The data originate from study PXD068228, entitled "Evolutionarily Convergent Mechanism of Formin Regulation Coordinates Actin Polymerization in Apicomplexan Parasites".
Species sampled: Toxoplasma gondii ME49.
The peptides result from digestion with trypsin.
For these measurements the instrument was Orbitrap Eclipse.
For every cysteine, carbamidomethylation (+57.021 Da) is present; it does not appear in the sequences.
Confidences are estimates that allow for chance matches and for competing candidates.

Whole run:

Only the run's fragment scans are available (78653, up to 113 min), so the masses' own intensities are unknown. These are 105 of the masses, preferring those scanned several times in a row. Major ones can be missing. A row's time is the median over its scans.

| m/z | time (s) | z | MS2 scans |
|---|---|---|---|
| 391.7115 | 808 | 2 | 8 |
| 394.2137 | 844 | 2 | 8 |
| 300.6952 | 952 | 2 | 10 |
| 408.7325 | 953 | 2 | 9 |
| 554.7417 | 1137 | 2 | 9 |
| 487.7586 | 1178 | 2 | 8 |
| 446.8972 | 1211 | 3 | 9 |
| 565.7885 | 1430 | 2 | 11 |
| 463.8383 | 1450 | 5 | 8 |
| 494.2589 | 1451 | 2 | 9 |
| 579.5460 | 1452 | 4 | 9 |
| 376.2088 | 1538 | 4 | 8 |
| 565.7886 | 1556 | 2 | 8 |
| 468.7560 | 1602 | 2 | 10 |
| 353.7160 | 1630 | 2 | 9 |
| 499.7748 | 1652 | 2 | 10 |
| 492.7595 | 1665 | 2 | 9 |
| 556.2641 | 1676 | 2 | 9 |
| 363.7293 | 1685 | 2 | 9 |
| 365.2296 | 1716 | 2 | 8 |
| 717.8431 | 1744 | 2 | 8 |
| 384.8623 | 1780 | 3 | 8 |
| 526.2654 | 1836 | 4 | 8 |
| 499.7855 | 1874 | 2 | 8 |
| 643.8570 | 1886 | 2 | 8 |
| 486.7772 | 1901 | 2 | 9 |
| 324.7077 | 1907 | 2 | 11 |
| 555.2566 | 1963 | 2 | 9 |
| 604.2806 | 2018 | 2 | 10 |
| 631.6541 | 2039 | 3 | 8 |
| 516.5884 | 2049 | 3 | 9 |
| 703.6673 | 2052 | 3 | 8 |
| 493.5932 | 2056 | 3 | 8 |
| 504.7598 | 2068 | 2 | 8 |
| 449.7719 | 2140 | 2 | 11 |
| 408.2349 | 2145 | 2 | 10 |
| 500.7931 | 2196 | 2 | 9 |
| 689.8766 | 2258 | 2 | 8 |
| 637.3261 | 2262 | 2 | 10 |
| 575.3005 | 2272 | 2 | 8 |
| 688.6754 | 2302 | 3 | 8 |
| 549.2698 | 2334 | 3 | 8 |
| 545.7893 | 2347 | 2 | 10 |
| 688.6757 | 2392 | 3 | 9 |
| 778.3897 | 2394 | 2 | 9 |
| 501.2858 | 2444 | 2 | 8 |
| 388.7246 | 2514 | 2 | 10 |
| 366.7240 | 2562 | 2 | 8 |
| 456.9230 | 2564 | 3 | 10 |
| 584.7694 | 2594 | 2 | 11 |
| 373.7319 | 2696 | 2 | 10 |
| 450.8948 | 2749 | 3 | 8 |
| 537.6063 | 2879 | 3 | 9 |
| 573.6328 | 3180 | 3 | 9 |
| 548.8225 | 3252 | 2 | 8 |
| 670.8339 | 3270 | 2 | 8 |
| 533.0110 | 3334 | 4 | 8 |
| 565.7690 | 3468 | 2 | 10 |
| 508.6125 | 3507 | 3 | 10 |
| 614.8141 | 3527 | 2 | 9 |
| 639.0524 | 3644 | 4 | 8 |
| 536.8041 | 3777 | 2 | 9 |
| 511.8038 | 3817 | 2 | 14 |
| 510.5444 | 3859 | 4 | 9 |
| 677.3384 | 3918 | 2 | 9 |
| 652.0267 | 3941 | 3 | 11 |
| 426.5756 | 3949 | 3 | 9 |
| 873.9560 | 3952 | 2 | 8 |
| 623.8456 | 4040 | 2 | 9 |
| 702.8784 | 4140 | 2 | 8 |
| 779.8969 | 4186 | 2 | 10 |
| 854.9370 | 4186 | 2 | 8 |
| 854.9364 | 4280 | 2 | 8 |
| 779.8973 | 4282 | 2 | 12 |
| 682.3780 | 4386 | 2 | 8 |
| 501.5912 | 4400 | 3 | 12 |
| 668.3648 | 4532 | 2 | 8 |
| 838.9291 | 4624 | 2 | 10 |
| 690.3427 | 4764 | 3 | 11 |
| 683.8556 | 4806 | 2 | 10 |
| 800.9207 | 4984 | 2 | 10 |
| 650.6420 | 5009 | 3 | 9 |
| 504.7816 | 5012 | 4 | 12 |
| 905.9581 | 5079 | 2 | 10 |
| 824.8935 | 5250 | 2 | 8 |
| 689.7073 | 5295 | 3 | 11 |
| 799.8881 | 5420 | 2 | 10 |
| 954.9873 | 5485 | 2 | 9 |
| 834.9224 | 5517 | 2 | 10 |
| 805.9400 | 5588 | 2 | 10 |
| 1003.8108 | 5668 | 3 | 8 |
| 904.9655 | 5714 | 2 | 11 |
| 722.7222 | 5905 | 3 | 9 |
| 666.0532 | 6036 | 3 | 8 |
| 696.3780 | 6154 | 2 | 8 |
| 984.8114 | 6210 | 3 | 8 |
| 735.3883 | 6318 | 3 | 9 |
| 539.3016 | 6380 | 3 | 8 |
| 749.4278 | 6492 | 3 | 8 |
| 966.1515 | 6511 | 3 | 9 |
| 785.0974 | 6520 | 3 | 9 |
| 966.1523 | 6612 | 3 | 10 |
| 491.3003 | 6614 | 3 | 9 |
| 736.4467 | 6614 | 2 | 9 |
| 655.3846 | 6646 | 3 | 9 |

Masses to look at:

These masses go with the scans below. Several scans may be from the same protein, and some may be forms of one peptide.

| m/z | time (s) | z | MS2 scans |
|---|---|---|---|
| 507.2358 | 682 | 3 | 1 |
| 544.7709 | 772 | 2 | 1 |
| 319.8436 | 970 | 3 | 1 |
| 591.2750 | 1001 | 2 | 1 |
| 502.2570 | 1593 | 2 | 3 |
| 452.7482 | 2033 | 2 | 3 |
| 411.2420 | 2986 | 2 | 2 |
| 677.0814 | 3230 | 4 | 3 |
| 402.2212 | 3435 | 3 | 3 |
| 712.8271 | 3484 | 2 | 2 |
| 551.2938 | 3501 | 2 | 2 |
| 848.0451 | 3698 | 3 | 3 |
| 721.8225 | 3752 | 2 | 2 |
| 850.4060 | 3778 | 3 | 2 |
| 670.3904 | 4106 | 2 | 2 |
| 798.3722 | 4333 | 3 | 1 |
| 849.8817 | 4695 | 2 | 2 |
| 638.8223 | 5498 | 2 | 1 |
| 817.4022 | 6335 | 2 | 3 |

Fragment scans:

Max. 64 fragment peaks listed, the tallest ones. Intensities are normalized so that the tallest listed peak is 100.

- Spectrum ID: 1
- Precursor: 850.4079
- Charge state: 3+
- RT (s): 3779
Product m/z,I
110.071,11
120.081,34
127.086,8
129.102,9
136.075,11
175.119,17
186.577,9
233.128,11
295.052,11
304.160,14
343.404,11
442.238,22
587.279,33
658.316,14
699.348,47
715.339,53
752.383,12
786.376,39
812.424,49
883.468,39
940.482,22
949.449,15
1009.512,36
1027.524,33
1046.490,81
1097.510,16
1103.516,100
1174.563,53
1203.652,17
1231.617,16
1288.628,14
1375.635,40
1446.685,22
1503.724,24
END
Peptide: RGEEGAVLAGSFGGSAGPYAGAGPEER
Match confidence: secure, 99%
Could also be: -
Source protein: K Homology domain-containing protein (TGRH88_021880, A0A7J6KGG1)
Peak assignments:
175.119 → y1
304.160 → y2
587.279 → y5
658.316 → y6
715.339 → y7
786.376 → y8
949.449 → y9
1046.490 → y10
1103.516 → y11
699.348 → b7
812.424 → b8
883.468 → b9
442.238 → b9 2+
940.482 → b10
1027.524 → b11
1174.563 → b12
1231.617 → b13
1288.628 → b14
1375.635 → b15
1446.685 → b16
1503.724 → b17
1009.512 → b11-H2O
120.081 → imm. F
136.075 → imm. Y

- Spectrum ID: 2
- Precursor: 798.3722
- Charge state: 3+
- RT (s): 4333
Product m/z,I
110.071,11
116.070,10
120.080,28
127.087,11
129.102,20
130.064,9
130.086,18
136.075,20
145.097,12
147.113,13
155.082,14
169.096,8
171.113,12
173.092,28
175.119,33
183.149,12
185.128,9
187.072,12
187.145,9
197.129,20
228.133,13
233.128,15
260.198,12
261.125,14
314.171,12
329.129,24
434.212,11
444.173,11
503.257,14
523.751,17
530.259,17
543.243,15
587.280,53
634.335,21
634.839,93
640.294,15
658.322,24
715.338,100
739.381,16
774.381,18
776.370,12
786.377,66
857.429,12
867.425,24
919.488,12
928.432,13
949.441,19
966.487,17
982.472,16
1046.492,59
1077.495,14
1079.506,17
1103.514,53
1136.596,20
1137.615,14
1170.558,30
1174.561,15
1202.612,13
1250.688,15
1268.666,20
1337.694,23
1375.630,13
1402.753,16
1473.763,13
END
Relative to scan 1, the neutral mass is about 156.11 Da lighter. Shared peaks include that scan's y1, y5, y6, y7, y8, y9, y10 and y11. Shifted by that mass: scan 1's b7 to 543.243 (b6 here).
Peptide: GEEGAVLAGSFGGSAGPYAGAGPEER
Match confidence: secure, 99%
Could also be: -
Source protein: K Homology domain-containing protein (TGRH88_021880, A0A7J6KGG1)
Peak assignments:
175.119 → y1
530.259 → y4
587.280 → y5
658.322 → y6
715.338 → y7
786.377 → y8
949.441 → y9
1046.492 → y10
523.751 → y10 2+
1103.514 → y11
1174.561 → y12
1375.630 → y15
187.072 → b2
444.173 → b5
543.243 → b6
127.087 → GP-CO internal
155.082 → GP internal
171.113 → AV internal
185.128 → LA internal
228.133 → GAV internal
233.128 → PY-CO internal
261.125 → PY internal
120.080 → imm. F
136.075 → imm. Y

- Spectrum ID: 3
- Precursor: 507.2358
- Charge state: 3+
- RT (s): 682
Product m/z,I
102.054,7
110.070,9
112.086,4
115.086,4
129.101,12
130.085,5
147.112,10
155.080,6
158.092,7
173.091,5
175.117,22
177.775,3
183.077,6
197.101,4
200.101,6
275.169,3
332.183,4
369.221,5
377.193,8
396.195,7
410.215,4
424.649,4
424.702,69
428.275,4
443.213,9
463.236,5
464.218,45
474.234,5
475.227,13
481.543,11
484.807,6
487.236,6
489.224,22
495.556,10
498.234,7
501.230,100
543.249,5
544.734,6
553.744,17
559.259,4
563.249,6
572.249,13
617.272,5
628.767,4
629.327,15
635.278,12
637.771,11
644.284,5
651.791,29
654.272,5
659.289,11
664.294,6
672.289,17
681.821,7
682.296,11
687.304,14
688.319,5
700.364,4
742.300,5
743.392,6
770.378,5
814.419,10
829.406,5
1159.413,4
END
Peptide: EAGREEGREEMAR
Match confidence: secure, 99%
Could also be: -
Source protein: K Homology domain-containing protein (TGRH88_021880, A0A7J6KGG1)
Peak assignments:
175.117 → y1
377.193 → y3
635.278 → y5
396.195 → y6 2+
424.702 → y7 2+
489.224 → y8 2+
553.744 → y9 2+
464.218 → y12 3+
543.249 → b5
672.289 → b6
443.213 → b8 2+
572.249 → b10 2+
637.771 → b11 2+
158.092 → y1-NH3
617.272 → y5-H2O
544.734 → y9-H2O 2+
651.791 → y11-NH3 2+
687.304 → y12-NH3 2+
183.077 → b2-H2O
654.272 → b6-H2O
563.249 → b10-H2O 2+
628.767 → b11-H2O 2+
102.054 → a1
173.091 → a2
501.230 → precursor-H2O 3+
112.086 → imm. R-NH3

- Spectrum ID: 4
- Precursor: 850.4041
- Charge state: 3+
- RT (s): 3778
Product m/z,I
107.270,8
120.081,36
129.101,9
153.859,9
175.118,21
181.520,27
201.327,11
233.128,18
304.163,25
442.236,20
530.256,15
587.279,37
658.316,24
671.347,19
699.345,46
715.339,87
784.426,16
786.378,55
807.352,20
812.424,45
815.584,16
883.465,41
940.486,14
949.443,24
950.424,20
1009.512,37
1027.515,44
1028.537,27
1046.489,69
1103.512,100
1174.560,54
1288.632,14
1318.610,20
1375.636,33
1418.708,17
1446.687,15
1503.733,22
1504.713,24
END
The same precursor as scan 1 and at about the same time. The peaks in common include scan 1's y2, y5, y6, y7, y8, y9, y10 and y11.
Peptide: RGEEGAVLAGSFGGSAGPYAGAGPEER
Match confidence: secure, 99%
Could also be: -
Source protein: K Homology domain-containing protein (TGRH88_021880, A0A7J6KGG1)
Peak assignments:
175.118 → y1
304.163 → y2
530.256 → y4
587.279 → y5
658.316 → y6
715.339 → y7
786.378 → y8
949.443 → y9
1046.489 → y10
1103.512 → y11
1174.560 → y12
1318.610 → y14
699.345 → b7
812.424 → b8
883.465 → b9
442.236 → b9 2+
940.486 → b10
1027.515 → b11
1288.632 → b14
1375.636 → b15
1446.687 → b16
1503.733 → b17
1009.512 → b11-H2O
671.347 → a7
1418.708 → a16
120.081 → imm. F

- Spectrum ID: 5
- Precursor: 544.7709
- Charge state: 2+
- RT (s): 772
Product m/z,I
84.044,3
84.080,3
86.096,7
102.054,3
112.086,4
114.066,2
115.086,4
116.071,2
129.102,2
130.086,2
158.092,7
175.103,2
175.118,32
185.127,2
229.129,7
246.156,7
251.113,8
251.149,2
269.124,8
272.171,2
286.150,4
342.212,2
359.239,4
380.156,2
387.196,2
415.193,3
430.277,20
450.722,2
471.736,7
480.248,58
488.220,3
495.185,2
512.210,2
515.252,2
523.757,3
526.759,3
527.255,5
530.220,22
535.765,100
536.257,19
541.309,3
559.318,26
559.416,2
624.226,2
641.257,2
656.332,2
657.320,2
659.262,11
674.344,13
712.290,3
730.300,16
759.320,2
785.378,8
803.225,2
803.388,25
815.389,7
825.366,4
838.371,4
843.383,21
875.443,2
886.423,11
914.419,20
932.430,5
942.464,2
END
Peptide: EREDEALAR
Match confidence: secure, 99%
Could also be: -
Source protein: K Homology domain-containing protein (TGRH88_021880, A0A7J6KGG1)
Peak assignments:
175.118 → y1
246.156 → y2
359.239 → y3
430.277 → y4
559.318 → y5
674.344 → y6
803.388 → y7
480.248 → y8 2+
286.150 → b2
415.193 → b3
530.220 → b4
659.262 → b5
730.300 → b6
843.383 → b7
914.419 → b8
158.092 → y1-NH3
229.129 → y2-NH3
342.212 → y3-NH3
541.309 → y5-H2O
656.332 → y6-H2O
657.320 → y6-NH3
785.378 → y7-H2O
942.464 → y8-NH3
471.736 → y8-NH3 2+
269.124 → b2-NH3
512.210 → b4-H2O
641.257 → b5-H2O
712.290 → b6-H2O
825.366 → b7-H2O
102.054 → a1
387.196 → a3
815.389 → a7
886.423 → a8
535.765 → precursor-H2O 2+
536.257 → precursor-NH3 2+
185.127 → AL internal
84.044 → imm. E-H2O
86.096 → imm. L/I
112.086 → imm. R-NH3

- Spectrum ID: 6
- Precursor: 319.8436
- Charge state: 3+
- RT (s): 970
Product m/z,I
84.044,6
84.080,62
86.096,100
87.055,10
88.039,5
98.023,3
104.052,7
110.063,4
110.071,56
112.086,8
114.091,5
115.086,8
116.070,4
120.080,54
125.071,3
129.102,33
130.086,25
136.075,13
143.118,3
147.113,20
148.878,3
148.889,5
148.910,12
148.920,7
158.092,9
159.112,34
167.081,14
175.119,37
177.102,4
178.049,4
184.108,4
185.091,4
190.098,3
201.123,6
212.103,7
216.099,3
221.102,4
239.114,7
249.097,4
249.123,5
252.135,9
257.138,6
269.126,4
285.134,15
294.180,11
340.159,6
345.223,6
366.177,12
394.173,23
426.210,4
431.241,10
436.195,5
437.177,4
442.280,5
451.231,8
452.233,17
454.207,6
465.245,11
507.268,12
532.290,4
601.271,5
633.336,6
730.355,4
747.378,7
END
Peptide: IPNTTHFK
Match confidence: secure, 99%
Could also be: -
Source protein: Splicesome-associated protein, putative (TGME49_221950, A0A125YUB5)
Peak assignments:
147.113 → y1
294.180 → y2
431.241 → y3
532.290 → y4
633.336 → y5
747.378 → y6
129.102 → y1-H2O
130.086 → y1-NH3
730.355 → y6-NH3
340.159 → TTH internal
454.207 → NTTH internal
84.080 → imm. K-NH3
86.096 → imm. L/I
87.055 → imm. N
110.071 → imm. H
120.080 → imm. F

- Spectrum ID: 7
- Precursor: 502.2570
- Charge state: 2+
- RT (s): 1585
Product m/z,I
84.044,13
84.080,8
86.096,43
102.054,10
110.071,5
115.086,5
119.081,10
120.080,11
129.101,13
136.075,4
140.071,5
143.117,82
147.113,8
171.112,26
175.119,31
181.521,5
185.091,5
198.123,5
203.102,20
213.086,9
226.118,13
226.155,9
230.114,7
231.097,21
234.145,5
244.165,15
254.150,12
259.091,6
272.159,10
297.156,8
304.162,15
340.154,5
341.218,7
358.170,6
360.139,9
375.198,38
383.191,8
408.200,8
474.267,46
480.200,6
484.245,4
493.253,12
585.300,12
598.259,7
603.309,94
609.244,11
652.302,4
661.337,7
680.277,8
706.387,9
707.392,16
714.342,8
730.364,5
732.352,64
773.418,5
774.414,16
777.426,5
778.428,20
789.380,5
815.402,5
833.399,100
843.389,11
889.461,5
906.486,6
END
Peptide: GLTEEVAER
Match confidence: secure, 99%
Could also be: -
Source protein: Splicesome-associated protein, putative (TGME49_221950, A0A125YUB5)
Peak assignments:
175.119 → y1
304.162 → y2
375.198 → y3
474.267 → y4
603.309 → y5
732.352 → y6
833.399 → y7
171.112 → b2
272.159 → b3
358.170 → y3-NH3
585.300 → y5-H2O
714.342 → y6-H2O
408.200 → y7-H2O 2+
254.150 → b3-H2O
383.191 → b4-H2O
143.117 → a2
244.165 → a3
493.253 → precursor-H2O 2+
203.102 → TE-CO internal
213.086 → TE-H2O internal
231.097 → TE internal
259.091 → EE internal
360.139 → TEE internal
84.044 → imm. E-H2O
86.096 → imm. L/I
102.054 → imm. E

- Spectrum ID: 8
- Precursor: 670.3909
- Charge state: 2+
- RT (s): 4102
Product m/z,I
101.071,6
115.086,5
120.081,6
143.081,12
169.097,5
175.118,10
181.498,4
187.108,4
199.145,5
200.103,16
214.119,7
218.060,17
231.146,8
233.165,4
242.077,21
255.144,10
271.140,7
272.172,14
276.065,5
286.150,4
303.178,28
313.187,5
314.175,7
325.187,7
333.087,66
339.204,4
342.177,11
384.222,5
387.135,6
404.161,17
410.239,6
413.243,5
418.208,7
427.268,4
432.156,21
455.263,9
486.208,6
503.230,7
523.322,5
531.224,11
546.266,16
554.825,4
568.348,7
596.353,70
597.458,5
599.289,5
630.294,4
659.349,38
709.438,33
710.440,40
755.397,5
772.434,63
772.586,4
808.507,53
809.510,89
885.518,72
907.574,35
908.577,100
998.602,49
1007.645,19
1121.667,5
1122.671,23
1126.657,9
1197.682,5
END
Peptide: AAAQLLLLQDQR
Match confidence: secure, 99%
Could also be: -
Source protein: Splicesome-associated protein, putative (TGME49_221950, A0A125YUB5)
Peak assignments:
175.118 → y1
303.178 → y2
418.208 → y3
546.266 → y4
659.349 → y5
772.434 → y6
885.518 → y7
998.602 → y8
1126.657 → y9
143.081 → b2
214.119 → b3
342.177 → b4
455.263 → b5
568.348 → b6
286.150 → y2-NH3
554.825 → y9-H2O 2+
115.086 → a2
427.268 → a5
271.140 → AAQ internal
313.187 → AQL internal
384.222 → AAQL internal
101.071 → imm. Q

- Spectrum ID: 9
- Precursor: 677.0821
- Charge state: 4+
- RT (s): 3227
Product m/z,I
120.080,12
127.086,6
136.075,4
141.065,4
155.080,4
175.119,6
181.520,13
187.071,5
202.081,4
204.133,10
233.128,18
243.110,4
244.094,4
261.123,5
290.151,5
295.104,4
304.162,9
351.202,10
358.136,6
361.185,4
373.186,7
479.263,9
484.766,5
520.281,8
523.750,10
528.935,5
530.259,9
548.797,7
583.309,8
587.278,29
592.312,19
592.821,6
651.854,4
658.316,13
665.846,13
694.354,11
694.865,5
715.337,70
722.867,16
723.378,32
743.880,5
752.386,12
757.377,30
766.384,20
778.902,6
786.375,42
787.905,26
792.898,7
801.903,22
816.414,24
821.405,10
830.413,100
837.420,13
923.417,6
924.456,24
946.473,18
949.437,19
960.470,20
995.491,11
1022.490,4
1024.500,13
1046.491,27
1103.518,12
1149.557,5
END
Compared with scan 1, this peptide measures about 156.10 Da heavier. The peaks in common include scan 1's y2, y5, y6, y7, y8, y9, y10 and y11. Shifted by that mass, divided by the ion's charge: scan 1's b9 2+ to 520.281 (b10 2+ here).
Peptide: RRGEEGAVLAGSFGGSAGPYAGAGPEER
Match confidence: secure, 99%
Could also be: -
Source protein: K Homology domain-containing protein (TGRH88_021880, A0A7J6KGG1)
Peak assignments:
175.119 → y1
304.162 → y2
530.259 → y4
587.278 → y5
658.316 → y6
715.337 → y7
786.375 → y8
949.437 → y9
1046.491 → y10
523.750 → y10 2+
1103.518 → y11
484.766 → b9 2+
520.281 → b10 2+
548.797 → b11 2+
592.312 → b12 2+
665.846 → b13 2+
694.354 → b14 2+
722.867 → b15 2+
766.384 → b16 2+
801.903 → b17 2+
830.413 → b18 2+
960.470 → b20 2+
1024.500 → b22 2+
583.309 → b12-H2O 2+
757.377 → b16-H2O 2+
792.898 → b17-H2O 2+
821.405 → b18-H2O 2+
127.086 → GP-CO internal
155.080 → GP internal
202.081 → GGS internal
233.128 → PY-CO internal
261.123 → PY internal
120.080 → imm. F
136.075 → imm. Y
Another precursor seems to contribute: ADGNASNPFQFGK (2+), giving b2 187.071, y2 204.133, b3 244.094, y3 351.202, b4 358.136, y4 479.263, y6 723.378, y7 837.420, y8 924.456, y9 995.491

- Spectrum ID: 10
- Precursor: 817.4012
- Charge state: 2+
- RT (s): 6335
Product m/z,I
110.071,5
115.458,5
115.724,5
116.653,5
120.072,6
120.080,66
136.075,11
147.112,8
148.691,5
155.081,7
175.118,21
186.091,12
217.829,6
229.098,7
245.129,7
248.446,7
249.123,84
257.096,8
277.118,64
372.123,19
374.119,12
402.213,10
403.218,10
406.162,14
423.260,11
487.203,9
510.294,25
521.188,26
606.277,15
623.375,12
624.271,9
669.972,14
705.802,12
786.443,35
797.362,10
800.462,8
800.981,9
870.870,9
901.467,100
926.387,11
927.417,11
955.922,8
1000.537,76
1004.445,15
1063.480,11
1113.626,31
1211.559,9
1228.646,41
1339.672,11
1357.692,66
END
Peptide: FEEDLVDYISYLK
Match confidence: secure, 99%
Could also be: -
Source protein: Splicesome-associated protein, putative (TGME49_221950, A0A125YUB5)
Peak assignments:
147.112 → y1
423.260 → y3
510.294 → y4
623.375 → y5
786.443 → y6
901.467 → y7
1000.537 → y8
1113.626 → y9
1228.646 → y10
1357.692 → y11
277.118 → b2
406.162 → b3
521.188 → b4
1211.559 → b10
1339.672 → y11-H2O
249.123 → a2
374.119 → EED internal
487.203 → EEDL internal
120.080 → imm. F
136.075 → imm. Y

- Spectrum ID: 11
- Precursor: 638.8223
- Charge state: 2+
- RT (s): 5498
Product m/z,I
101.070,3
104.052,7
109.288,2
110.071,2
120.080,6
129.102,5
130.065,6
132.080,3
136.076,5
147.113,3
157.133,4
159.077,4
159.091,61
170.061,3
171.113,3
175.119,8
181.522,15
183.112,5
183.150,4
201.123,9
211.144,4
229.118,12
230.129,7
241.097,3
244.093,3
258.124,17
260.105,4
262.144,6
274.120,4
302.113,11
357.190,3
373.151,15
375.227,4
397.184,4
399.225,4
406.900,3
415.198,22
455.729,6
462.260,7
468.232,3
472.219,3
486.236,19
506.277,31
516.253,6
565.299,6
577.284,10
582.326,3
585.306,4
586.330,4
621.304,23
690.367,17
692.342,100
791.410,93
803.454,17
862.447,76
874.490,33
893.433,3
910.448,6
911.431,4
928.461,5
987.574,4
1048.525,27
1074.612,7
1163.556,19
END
Peptide: LDWAVADMLSR
Match confidence: secure, 99%
Could also be: -
Source protein: Splicesome-associated protein, putative (TGME49_221950, A0A125YUB5)
Peak assignments:
175.119 → y1
506.277 → y4
621.304 → y5
692.342 → y6
791.410 → y7
862.447 → y8
1048.525 → y9
1163.556 → y10
229.118 → b2
415.198 → b3
486.236 → b4
585.306 → b5
516.253 → y9-NH3 2+
397.184 → b3-H2O
201.123 → a2
171.113 → AV internal
230.129 → WA-CO internal
258.124 → WA internal
274.120 → DW-CO internal
302.113 → DW internal
357.190 → WAV internal
373.151 → DWA internal
472.219 → DWAV internal
104.052 → imm. M
159.091 → imm. W
Another precursor seems to contribute: QDKPIMQSIALLDSLDK (3+), giving y1 147.113, b2 244.093, y3 375.227, y4 462.260, y5 577.284, b5 582.326, y6 690.367, y7 803.454, y8 874.490, b8 928.461, y9 987.574, y10 1074.612

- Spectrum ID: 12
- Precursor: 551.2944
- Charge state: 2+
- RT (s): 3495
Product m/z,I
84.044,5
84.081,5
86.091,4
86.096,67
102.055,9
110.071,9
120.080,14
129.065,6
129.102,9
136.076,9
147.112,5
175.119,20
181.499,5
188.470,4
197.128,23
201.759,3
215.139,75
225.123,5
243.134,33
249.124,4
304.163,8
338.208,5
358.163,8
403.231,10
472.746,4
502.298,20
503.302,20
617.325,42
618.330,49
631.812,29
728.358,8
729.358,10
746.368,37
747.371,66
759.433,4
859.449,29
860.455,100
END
Peptide: EILEDVVER
Match confidence: secure, 99%
Could also be: -
Source protein: Splicesome-associated protein, putative (TGME49_221950, A0A125YUB5)
Peak assignments:
175.119 → y1
304.163 → y2
403.231 → y3
502.298 → y4
617.325 → y5
746.368 → y6
859.449 → y7
243.134 → b2
728.358 → y6-H2O
225.123 → b2-H2O
338.208 → b3-H2O
102.055 → a1
215.139 → a2
358.163 → LED internal
84.044 → imm. E-H2O
86.096 → imm. L/I

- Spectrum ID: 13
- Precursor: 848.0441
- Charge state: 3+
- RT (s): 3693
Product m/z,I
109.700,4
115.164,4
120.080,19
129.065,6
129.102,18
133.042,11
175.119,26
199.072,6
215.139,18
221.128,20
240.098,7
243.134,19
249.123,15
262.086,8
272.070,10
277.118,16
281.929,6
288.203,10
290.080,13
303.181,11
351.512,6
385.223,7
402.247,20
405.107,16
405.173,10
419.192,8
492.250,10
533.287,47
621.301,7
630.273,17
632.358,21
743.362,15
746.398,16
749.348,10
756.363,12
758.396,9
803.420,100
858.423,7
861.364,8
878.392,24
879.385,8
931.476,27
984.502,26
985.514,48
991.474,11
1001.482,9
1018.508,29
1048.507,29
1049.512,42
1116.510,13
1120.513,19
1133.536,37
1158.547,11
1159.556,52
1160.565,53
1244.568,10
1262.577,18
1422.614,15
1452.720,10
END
Peptide: TFKDEQELECEDSQGNVMNLR
Match confidence: secure, 99%
Could also be: -
Source protein: Splicesome-associated protein, putative (TGME49_221950, A0A125YUB5)
Peak assignments:
175.119 → y1
288.203 → y2
402.247 → y3
533.287 → y4
632.358 → y5
746.398 → y6
803.420 → y7
931.476 → y8
1018.508 → y9
1133.536 → y10
1262.577 → y11
1422.614 → y12
249.123 → b2
492.250 → b4
749.348 → b6
878.392 → b7
991.474 → b8
1120.513 → b9
385.223 → y3-NH3
1001.482 → y9-NH3
1116.510 → y10-NH3
1244.568 → y11-H2O
861.364 → b7-NH3
221.128 → a2
215.139 → EL-CO internal
243.134 → EL internal
262.086 → EC-CO internal
272.070 → EC-H2O internal
290.080 → EC internal
405.107 → CED internal
120.080 → imm. F
133.042 → imm. C(cam)

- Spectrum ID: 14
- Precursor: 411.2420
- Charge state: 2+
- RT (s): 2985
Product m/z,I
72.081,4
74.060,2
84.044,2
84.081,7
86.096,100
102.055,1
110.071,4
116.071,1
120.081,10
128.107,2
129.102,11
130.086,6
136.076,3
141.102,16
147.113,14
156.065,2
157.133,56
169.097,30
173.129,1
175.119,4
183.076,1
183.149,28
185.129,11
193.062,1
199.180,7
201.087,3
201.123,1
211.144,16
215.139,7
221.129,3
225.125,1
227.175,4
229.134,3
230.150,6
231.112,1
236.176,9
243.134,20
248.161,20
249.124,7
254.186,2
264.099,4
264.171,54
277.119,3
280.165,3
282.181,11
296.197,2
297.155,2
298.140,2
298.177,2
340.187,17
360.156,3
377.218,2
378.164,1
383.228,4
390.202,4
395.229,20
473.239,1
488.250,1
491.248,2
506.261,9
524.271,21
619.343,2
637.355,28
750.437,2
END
Peptide: ALIEFTK
Match confidence: secure, 99%
Could also be: -
Source protein: Splicesome-associated protein, putative (TGME49_221950, A0A125YUB5)
Peak assignments:
147.113 → y1
248.161 → y2
395.229 → y3
524.271 → y4
637.355 → y5
750.437 → y6
185.129 → b2
129.102 → y1-H2O
130.086 → y1-NH3
230.150 → y2-H2O
377.218 → y3-H2O
506.261 → y4-H2O
619.343 → y5-H2O
157.133 → a2
199.180 → LI-CO internal
215.139 → IE-CO internal
221.129 → FT-CO internal
225.125 → IE-H2O internal
227.175 → LI internal
231.112 → FT-H2O internal
243.134 → IE internal
249.124 → FT internal
277.119 → EF internal
360.156 → EFT-H2O internal
378.164 → EFT internal
390.202 → IEF internal
491.248 → IEFT internal
74.060 → imm. T
84.044 → imm. E-H2O
84.081 → imm. K-NH3
86.096 → imm. L/I
102.055 → imm. E
120.081 → imm. F

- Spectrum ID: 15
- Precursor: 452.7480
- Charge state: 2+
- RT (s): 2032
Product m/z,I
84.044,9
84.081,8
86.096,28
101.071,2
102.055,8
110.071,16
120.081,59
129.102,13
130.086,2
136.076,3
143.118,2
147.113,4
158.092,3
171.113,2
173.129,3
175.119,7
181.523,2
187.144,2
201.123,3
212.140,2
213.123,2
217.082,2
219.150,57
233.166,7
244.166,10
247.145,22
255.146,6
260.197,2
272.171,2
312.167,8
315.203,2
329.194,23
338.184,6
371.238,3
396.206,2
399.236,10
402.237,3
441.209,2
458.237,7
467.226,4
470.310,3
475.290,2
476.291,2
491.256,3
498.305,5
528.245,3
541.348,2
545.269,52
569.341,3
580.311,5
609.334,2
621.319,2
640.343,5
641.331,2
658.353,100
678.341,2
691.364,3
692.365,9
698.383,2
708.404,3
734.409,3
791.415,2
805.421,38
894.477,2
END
Peptide: VFLSEGPR
Match confidence: secure, 99%
Could also be: -
Source protein: Splicesome-associated protein, putative (TGME49_221950, A0A125YUB5)
Peak assignments:
175.119 → y1
272.171 → y2
329.194 → y3
458.237 → y4
545.269 → y5
658.353 → y6
805.421 → y7
247.145 → b2
158.092 → y1-NH3
255.146 → y2-NH3
312.167 → y3-NH3
441.209 → y4-NH3
528.245 → y5-NH3
640.343 → y6-H2O
641.331 → y6-NH3
219.150 → a2
173.129 → LS-CO internal
201.123 → LS internal
217.082 → SE internal
84.044 → imm. E-H2O
86.096 → imm. L/I
102.055 → imm. E
120.081 → imm. F
Another precursor seems to contribute: RLEVAEESGEKIEYR (4+), giving y2 338.184, b3 399.236, y3 467.226, b4 498.305, b5 569.341, y4 580.311, b6 698.383, y5 708.404

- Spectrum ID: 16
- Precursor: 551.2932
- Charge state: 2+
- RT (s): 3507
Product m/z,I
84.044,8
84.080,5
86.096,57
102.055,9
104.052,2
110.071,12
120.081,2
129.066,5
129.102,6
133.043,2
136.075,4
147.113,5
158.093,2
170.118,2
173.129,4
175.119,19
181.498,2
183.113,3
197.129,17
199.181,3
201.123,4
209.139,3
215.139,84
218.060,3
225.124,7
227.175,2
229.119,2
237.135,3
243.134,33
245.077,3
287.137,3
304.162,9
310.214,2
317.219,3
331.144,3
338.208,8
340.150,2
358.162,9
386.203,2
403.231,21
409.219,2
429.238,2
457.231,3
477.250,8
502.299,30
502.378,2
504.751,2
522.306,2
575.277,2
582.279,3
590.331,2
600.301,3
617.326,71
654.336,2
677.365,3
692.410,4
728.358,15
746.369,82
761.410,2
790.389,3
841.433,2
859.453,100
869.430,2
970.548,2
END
The same precursor as scan 12 and at about the same time. Shared peaks include scan 12's b2, y1, y2, y3, y4, y5, y6 and y7.
Peptide: EILEDVVER
Match confidence: secure, 99%
Could also be: -
Source protein: Splicesome-associated protein, putative (TGME49_221950, A0A125YUB5)
Peak assignments:
175.119 → y1
304.162 → y2
403.231 → y3
502.299 → y4
617.326 → y5
746.369 → y6
859.453 → y7
243.134 → b2
158.093 → y1-NH3
287.137 → y2-NH3
386.203 → y3-NH3
600.301 → y5-NH3
728.358 → y6-H2O
225.124 → b2-H2O
338.208 → b3-H2O
582.279 → b5-H2O
102.055 → a1
215.139 → a2
199.181 → IL-CO internal
201.123 → VE-CO internal
227.175 → IL internal
229.119 → VE internal
245.077 → ED internal
340.150 → LED-H2O internal
358.162 → LED internal
457.231 → LEDV internal
84.044 → imm. E-H2O
86.096 → imm. L/I

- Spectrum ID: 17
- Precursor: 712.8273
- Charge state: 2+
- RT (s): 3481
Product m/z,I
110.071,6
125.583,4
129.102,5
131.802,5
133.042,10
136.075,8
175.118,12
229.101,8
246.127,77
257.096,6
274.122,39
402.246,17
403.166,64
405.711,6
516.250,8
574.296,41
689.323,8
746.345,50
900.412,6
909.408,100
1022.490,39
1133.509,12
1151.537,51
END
Peptide: CLEIYGDGDNLR
Match confidence: secure, 99%
Could also be: -
Source protein: Splicesome-associated protein, putative (TGME49_221950, A0A125YUB5)
Peak assignments:
175.118 → y1
402.246 → y3
574.296 → y5
689.323 → y6
746.345 → y7
909.408 → y8
1022.490 → y9
1151.537 → y10
274.122 → b2
403.166 → b3
516.250 → b4
133.042 → a1
246.127 → a2
136.075 → imm. Y

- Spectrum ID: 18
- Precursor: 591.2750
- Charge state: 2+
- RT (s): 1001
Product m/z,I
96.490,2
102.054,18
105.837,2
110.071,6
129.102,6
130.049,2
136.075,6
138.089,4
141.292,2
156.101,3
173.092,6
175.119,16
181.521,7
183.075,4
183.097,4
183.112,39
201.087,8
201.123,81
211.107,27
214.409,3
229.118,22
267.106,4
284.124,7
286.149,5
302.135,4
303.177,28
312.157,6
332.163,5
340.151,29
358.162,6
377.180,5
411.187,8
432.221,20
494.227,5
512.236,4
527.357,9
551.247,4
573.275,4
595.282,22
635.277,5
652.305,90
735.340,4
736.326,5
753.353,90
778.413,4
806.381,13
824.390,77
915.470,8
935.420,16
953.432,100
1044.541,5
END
Peptide: EVEATGYEQR
Match confidence: secure, 99%
Could also be: -
Source protein: K Homology domain-containing protein (TGRH88_021880, A0A7J6KGG1)
Peak assignments:
175.119 → y1
303.177 → y2
432.221 → y3
595.282 → y4
652.305 → y5
753.353 → y6
377.180 → y6 2+
824.390 → y7
953.432 → y8
229.118 → b2
358.162 → b3
286.149 → y2-NH3
635.277 → y5-NH3
735.340 → y6-H2O
736.326 → y6-NH3
806.381 → y7-H2O
935.420 → y8-H2O
211.107 → b2-H2O
340.151 → b3-H2O
411.187 → b4-H2O
512.236 → b5-H2O
102.054 → a1
201.123 → a2
173.092 → AT internal
183.075 → EA-H2O internal
201.087 → EA internal
284.124 → EAT-H2O internal
302.135 → EAT internal
136.075 → imm. Y

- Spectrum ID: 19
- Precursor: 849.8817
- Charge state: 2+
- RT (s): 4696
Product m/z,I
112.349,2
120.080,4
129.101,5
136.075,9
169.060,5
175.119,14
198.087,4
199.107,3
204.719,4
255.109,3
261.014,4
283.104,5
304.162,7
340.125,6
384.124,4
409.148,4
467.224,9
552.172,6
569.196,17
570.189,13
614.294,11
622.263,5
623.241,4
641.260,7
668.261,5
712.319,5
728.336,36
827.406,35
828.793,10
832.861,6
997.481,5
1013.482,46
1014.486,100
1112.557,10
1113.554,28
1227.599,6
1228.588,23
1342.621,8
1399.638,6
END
Peptide: EGGGGNDVWVNFYER
Match confidence: secure, 99%
Could also be: -
Source protein: Splicesome-associated protein, putative (TGME49_221950, A0A125YUB5)
Peak assignments:
175.119 → y1
304.162 → y2
467.224 → y3
614.294 → y4
728.336 → y5
827.406 → y6
1013.482 → y7
1112.557 → y8
169.060 → b2-H2O
283.104 → b4-H2O
340.125 → b5-H2O
569.196 → b7-H2O
668.261 → b8-H2O
120.080 → imm. F
136.075 → imm. Y

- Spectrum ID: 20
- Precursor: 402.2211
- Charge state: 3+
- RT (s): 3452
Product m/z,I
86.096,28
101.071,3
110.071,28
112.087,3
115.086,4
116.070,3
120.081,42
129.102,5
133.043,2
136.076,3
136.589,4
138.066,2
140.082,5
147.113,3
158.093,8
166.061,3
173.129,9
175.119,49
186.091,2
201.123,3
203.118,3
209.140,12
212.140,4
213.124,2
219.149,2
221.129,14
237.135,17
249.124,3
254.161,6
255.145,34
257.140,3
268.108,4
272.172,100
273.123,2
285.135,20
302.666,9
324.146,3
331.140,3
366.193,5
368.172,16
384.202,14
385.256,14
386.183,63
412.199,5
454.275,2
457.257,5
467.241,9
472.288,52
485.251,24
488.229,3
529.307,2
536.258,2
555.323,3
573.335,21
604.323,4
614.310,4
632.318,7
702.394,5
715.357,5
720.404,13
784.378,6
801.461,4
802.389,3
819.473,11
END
Peptide: TFHVFTSIPR
Match confidence: secure, 99%
Could also be: -
Source protein: Splicesome-associated protein, putative (TGME49_221950, A0A125YUB5)
Peak assignments:
175.119 → y1
272.172 → y2
136.589 → y2 2+
385.256 → y3
472.288 → y4
573.335 → y5
720.404 → y6
819.473 → y7
249.124 → b2
386.183 → b3
485.251 → b4
632.318 → b5
467.241 → b8 2+
158.093 → y1-NH3
254.161 → y2-H2O
255.145 → y2-NH3
454.275 → y4-H2O
555.323 → y5-H2O
702.394 → y6-H2O
801.461 → y7-H2O
368.172 → b3-H2O
614.310 → b5-H2O
715.357 → b6-H2O
802.389 → b7-H2O
221.129 → a2
457.257 → a4
604.323 → a5
173.129 → SI-CO internal
201.123 → SI internal
209.140 → HV-CO internal
237.135 → HV internal
257.140 → FH-CO internal
285.135 → FH internal
384.202 → FHV internal
86.096 → imm. L/I
110.071 → imm. H
112.087 → imm. R-NH3
120.081 → imm. F

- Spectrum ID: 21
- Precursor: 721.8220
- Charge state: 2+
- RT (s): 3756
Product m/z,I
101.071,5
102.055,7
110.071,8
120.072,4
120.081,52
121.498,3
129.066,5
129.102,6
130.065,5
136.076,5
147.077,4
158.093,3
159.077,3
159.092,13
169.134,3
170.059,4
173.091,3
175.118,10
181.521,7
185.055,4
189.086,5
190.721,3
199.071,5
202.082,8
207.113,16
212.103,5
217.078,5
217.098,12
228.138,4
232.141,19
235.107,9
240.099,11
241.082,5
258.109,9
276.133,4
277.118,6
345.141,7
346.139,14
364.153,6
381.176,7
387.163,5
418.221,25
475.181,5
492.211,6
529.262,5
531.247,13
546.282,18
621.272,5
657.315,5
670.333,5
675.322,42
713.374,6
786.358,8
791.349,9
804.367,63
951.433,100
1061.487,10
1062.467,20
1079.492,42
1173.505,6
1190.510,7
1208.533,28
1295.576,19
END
Peptide: FSEQFEEQWGR
Match confidence: secure, 99%
Could also be: -
Source protein: Splicesome-associated protein, putative (TGME49_221950, A0A125YUB5)
Peak assignments:
175.118 → y1
232.141 → y2
418.221 → y3
546.282 → y4
675.322 → y5
804.367 → y6
951.433 → y7
1079.492 → y8
1208.533 → y9
1295.576 → y10
235.107 → b2
364.153 → b3
492.211 → b4
158.093 → y1-NH3
657.315 → y5-H2O
786.358 → y6-H2O
1061.487 → y8-H2O
1062.467 → y8-NH3
531.247 → y8-H2O 2+
217.098 → b2-H2O
346.139 → b3-H2O
475.181 → b4-NH3
621.272 → b5-H2O
207.113 → a2
240.099 → EQ-H2O internal
258.109 → EQ internal
276.133 → QF internal
277.118 → FE internal
345.141 → SEQ internal
101.071 → imm. Q
102.055 → imm. E
120.081 → imm. F
159.092 → imm. W

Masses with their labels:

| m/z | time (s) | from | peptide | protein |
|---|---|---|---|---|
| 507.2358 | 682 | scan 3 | EAGREEGREEMAR | K Homology domain-containing protein (A0A7J6KGG1) |
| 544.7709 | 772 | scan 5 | EREDEALAR | K Homology domain-containing protein (A0A7J6KGG1) |
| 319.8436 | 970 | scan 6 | IPNTTHFK | Splicesome-associated protein, putative (A0A125YUB5) |
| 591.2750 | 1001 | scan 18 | EVEATGYEQR | K Homology domain-containing protein (A0A7J6KGG1) |
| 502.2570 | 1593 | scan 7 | GLTEEVAER | Splicesome-associated protein, putative (A0A125YUB5) |
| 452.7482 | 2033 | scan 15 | VFLSEGPR | Splicesome-associated protein, putative (A0A125YUB5) |
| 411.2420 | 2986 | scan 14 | ALIEFTK | Splicesome-associated protein, putative (A0A125YUB5) |
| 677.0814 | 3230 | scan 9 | RRGEEGAVLAGSFGGSAGPYAGAGPEER | K Homology domain-containing protein (A0A7J6KGG1) |
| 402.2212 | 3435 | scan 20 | TFHVFTSIPR | Splicesome-associated protein, putative (A0A125YUB5) |
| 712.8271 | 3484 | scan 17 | CLEIYGDGDNLR | Splicesome-associated protein, putative (A0A125YUB5) |
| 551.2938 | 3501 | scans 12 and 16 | EILEDVVER | Splicesome-associated protein, putative (A0A125YUB5) |
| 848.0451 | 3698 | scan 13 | TFKDEQELECEDSQGNVMNLR | Splicesome-associated protein, putative (A0A125YUB5) |
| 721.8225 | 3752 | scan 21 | FSEQFEEQWGR | Splicesome-associated protein, putative (A0A125YUB5) |
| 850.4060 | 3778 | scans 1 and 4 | RGEEGAVLAGSFGGSAGPYAGAGPEER | K Homology domain-containing protein (A0A7J6KGG1) |
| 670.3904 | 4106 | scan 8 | AAAQLLLLQDQR | Splicesome-associated protein, putative (A0A125YUB5) |
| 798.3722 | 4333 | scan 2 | GEEGAVLAGSFGGSAGPYAGAGPEER | K Homology domain-containing protein (A0A7J6KGG1) |
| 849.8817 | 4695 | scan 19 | EGGGGNDVWVNFYER | Splicesome-associated protein, putative (A0A125YUB5) |
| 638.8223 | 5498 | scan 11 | LDWAVADMLSR | Splicesome-associated protein, putative (A0A125YUB5) |
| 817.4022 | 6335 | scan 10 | FEEDLVDYISYLK | Splicesome-associated protein, putative (A0A125YUB5) |

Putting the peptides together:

- Scans 1, 2, 3, 4, 5, 9 and 18: 6 peptides of K Homology domain-containing protein (TGRH88_021880, A0A7J6KGG1). These scans cover residues 1343-1370, 1420-1441 and 1471-1480 of its 1492 residues.
- Scans 6, 7, 8, 10, 11, 12, 13, 14, 15, 16, 17, 19, 20 and 21: 13 peptides of Splicesome-associated protein, putative (TGME49_221950, A0A125YUB5). These scans cover residues 22-33, 61-71, 79-90, 102-116, 209-217, 223-245, 285-295, 318-325, 337-343, 375-383, 497-504 and 527-547 of its 558 residues.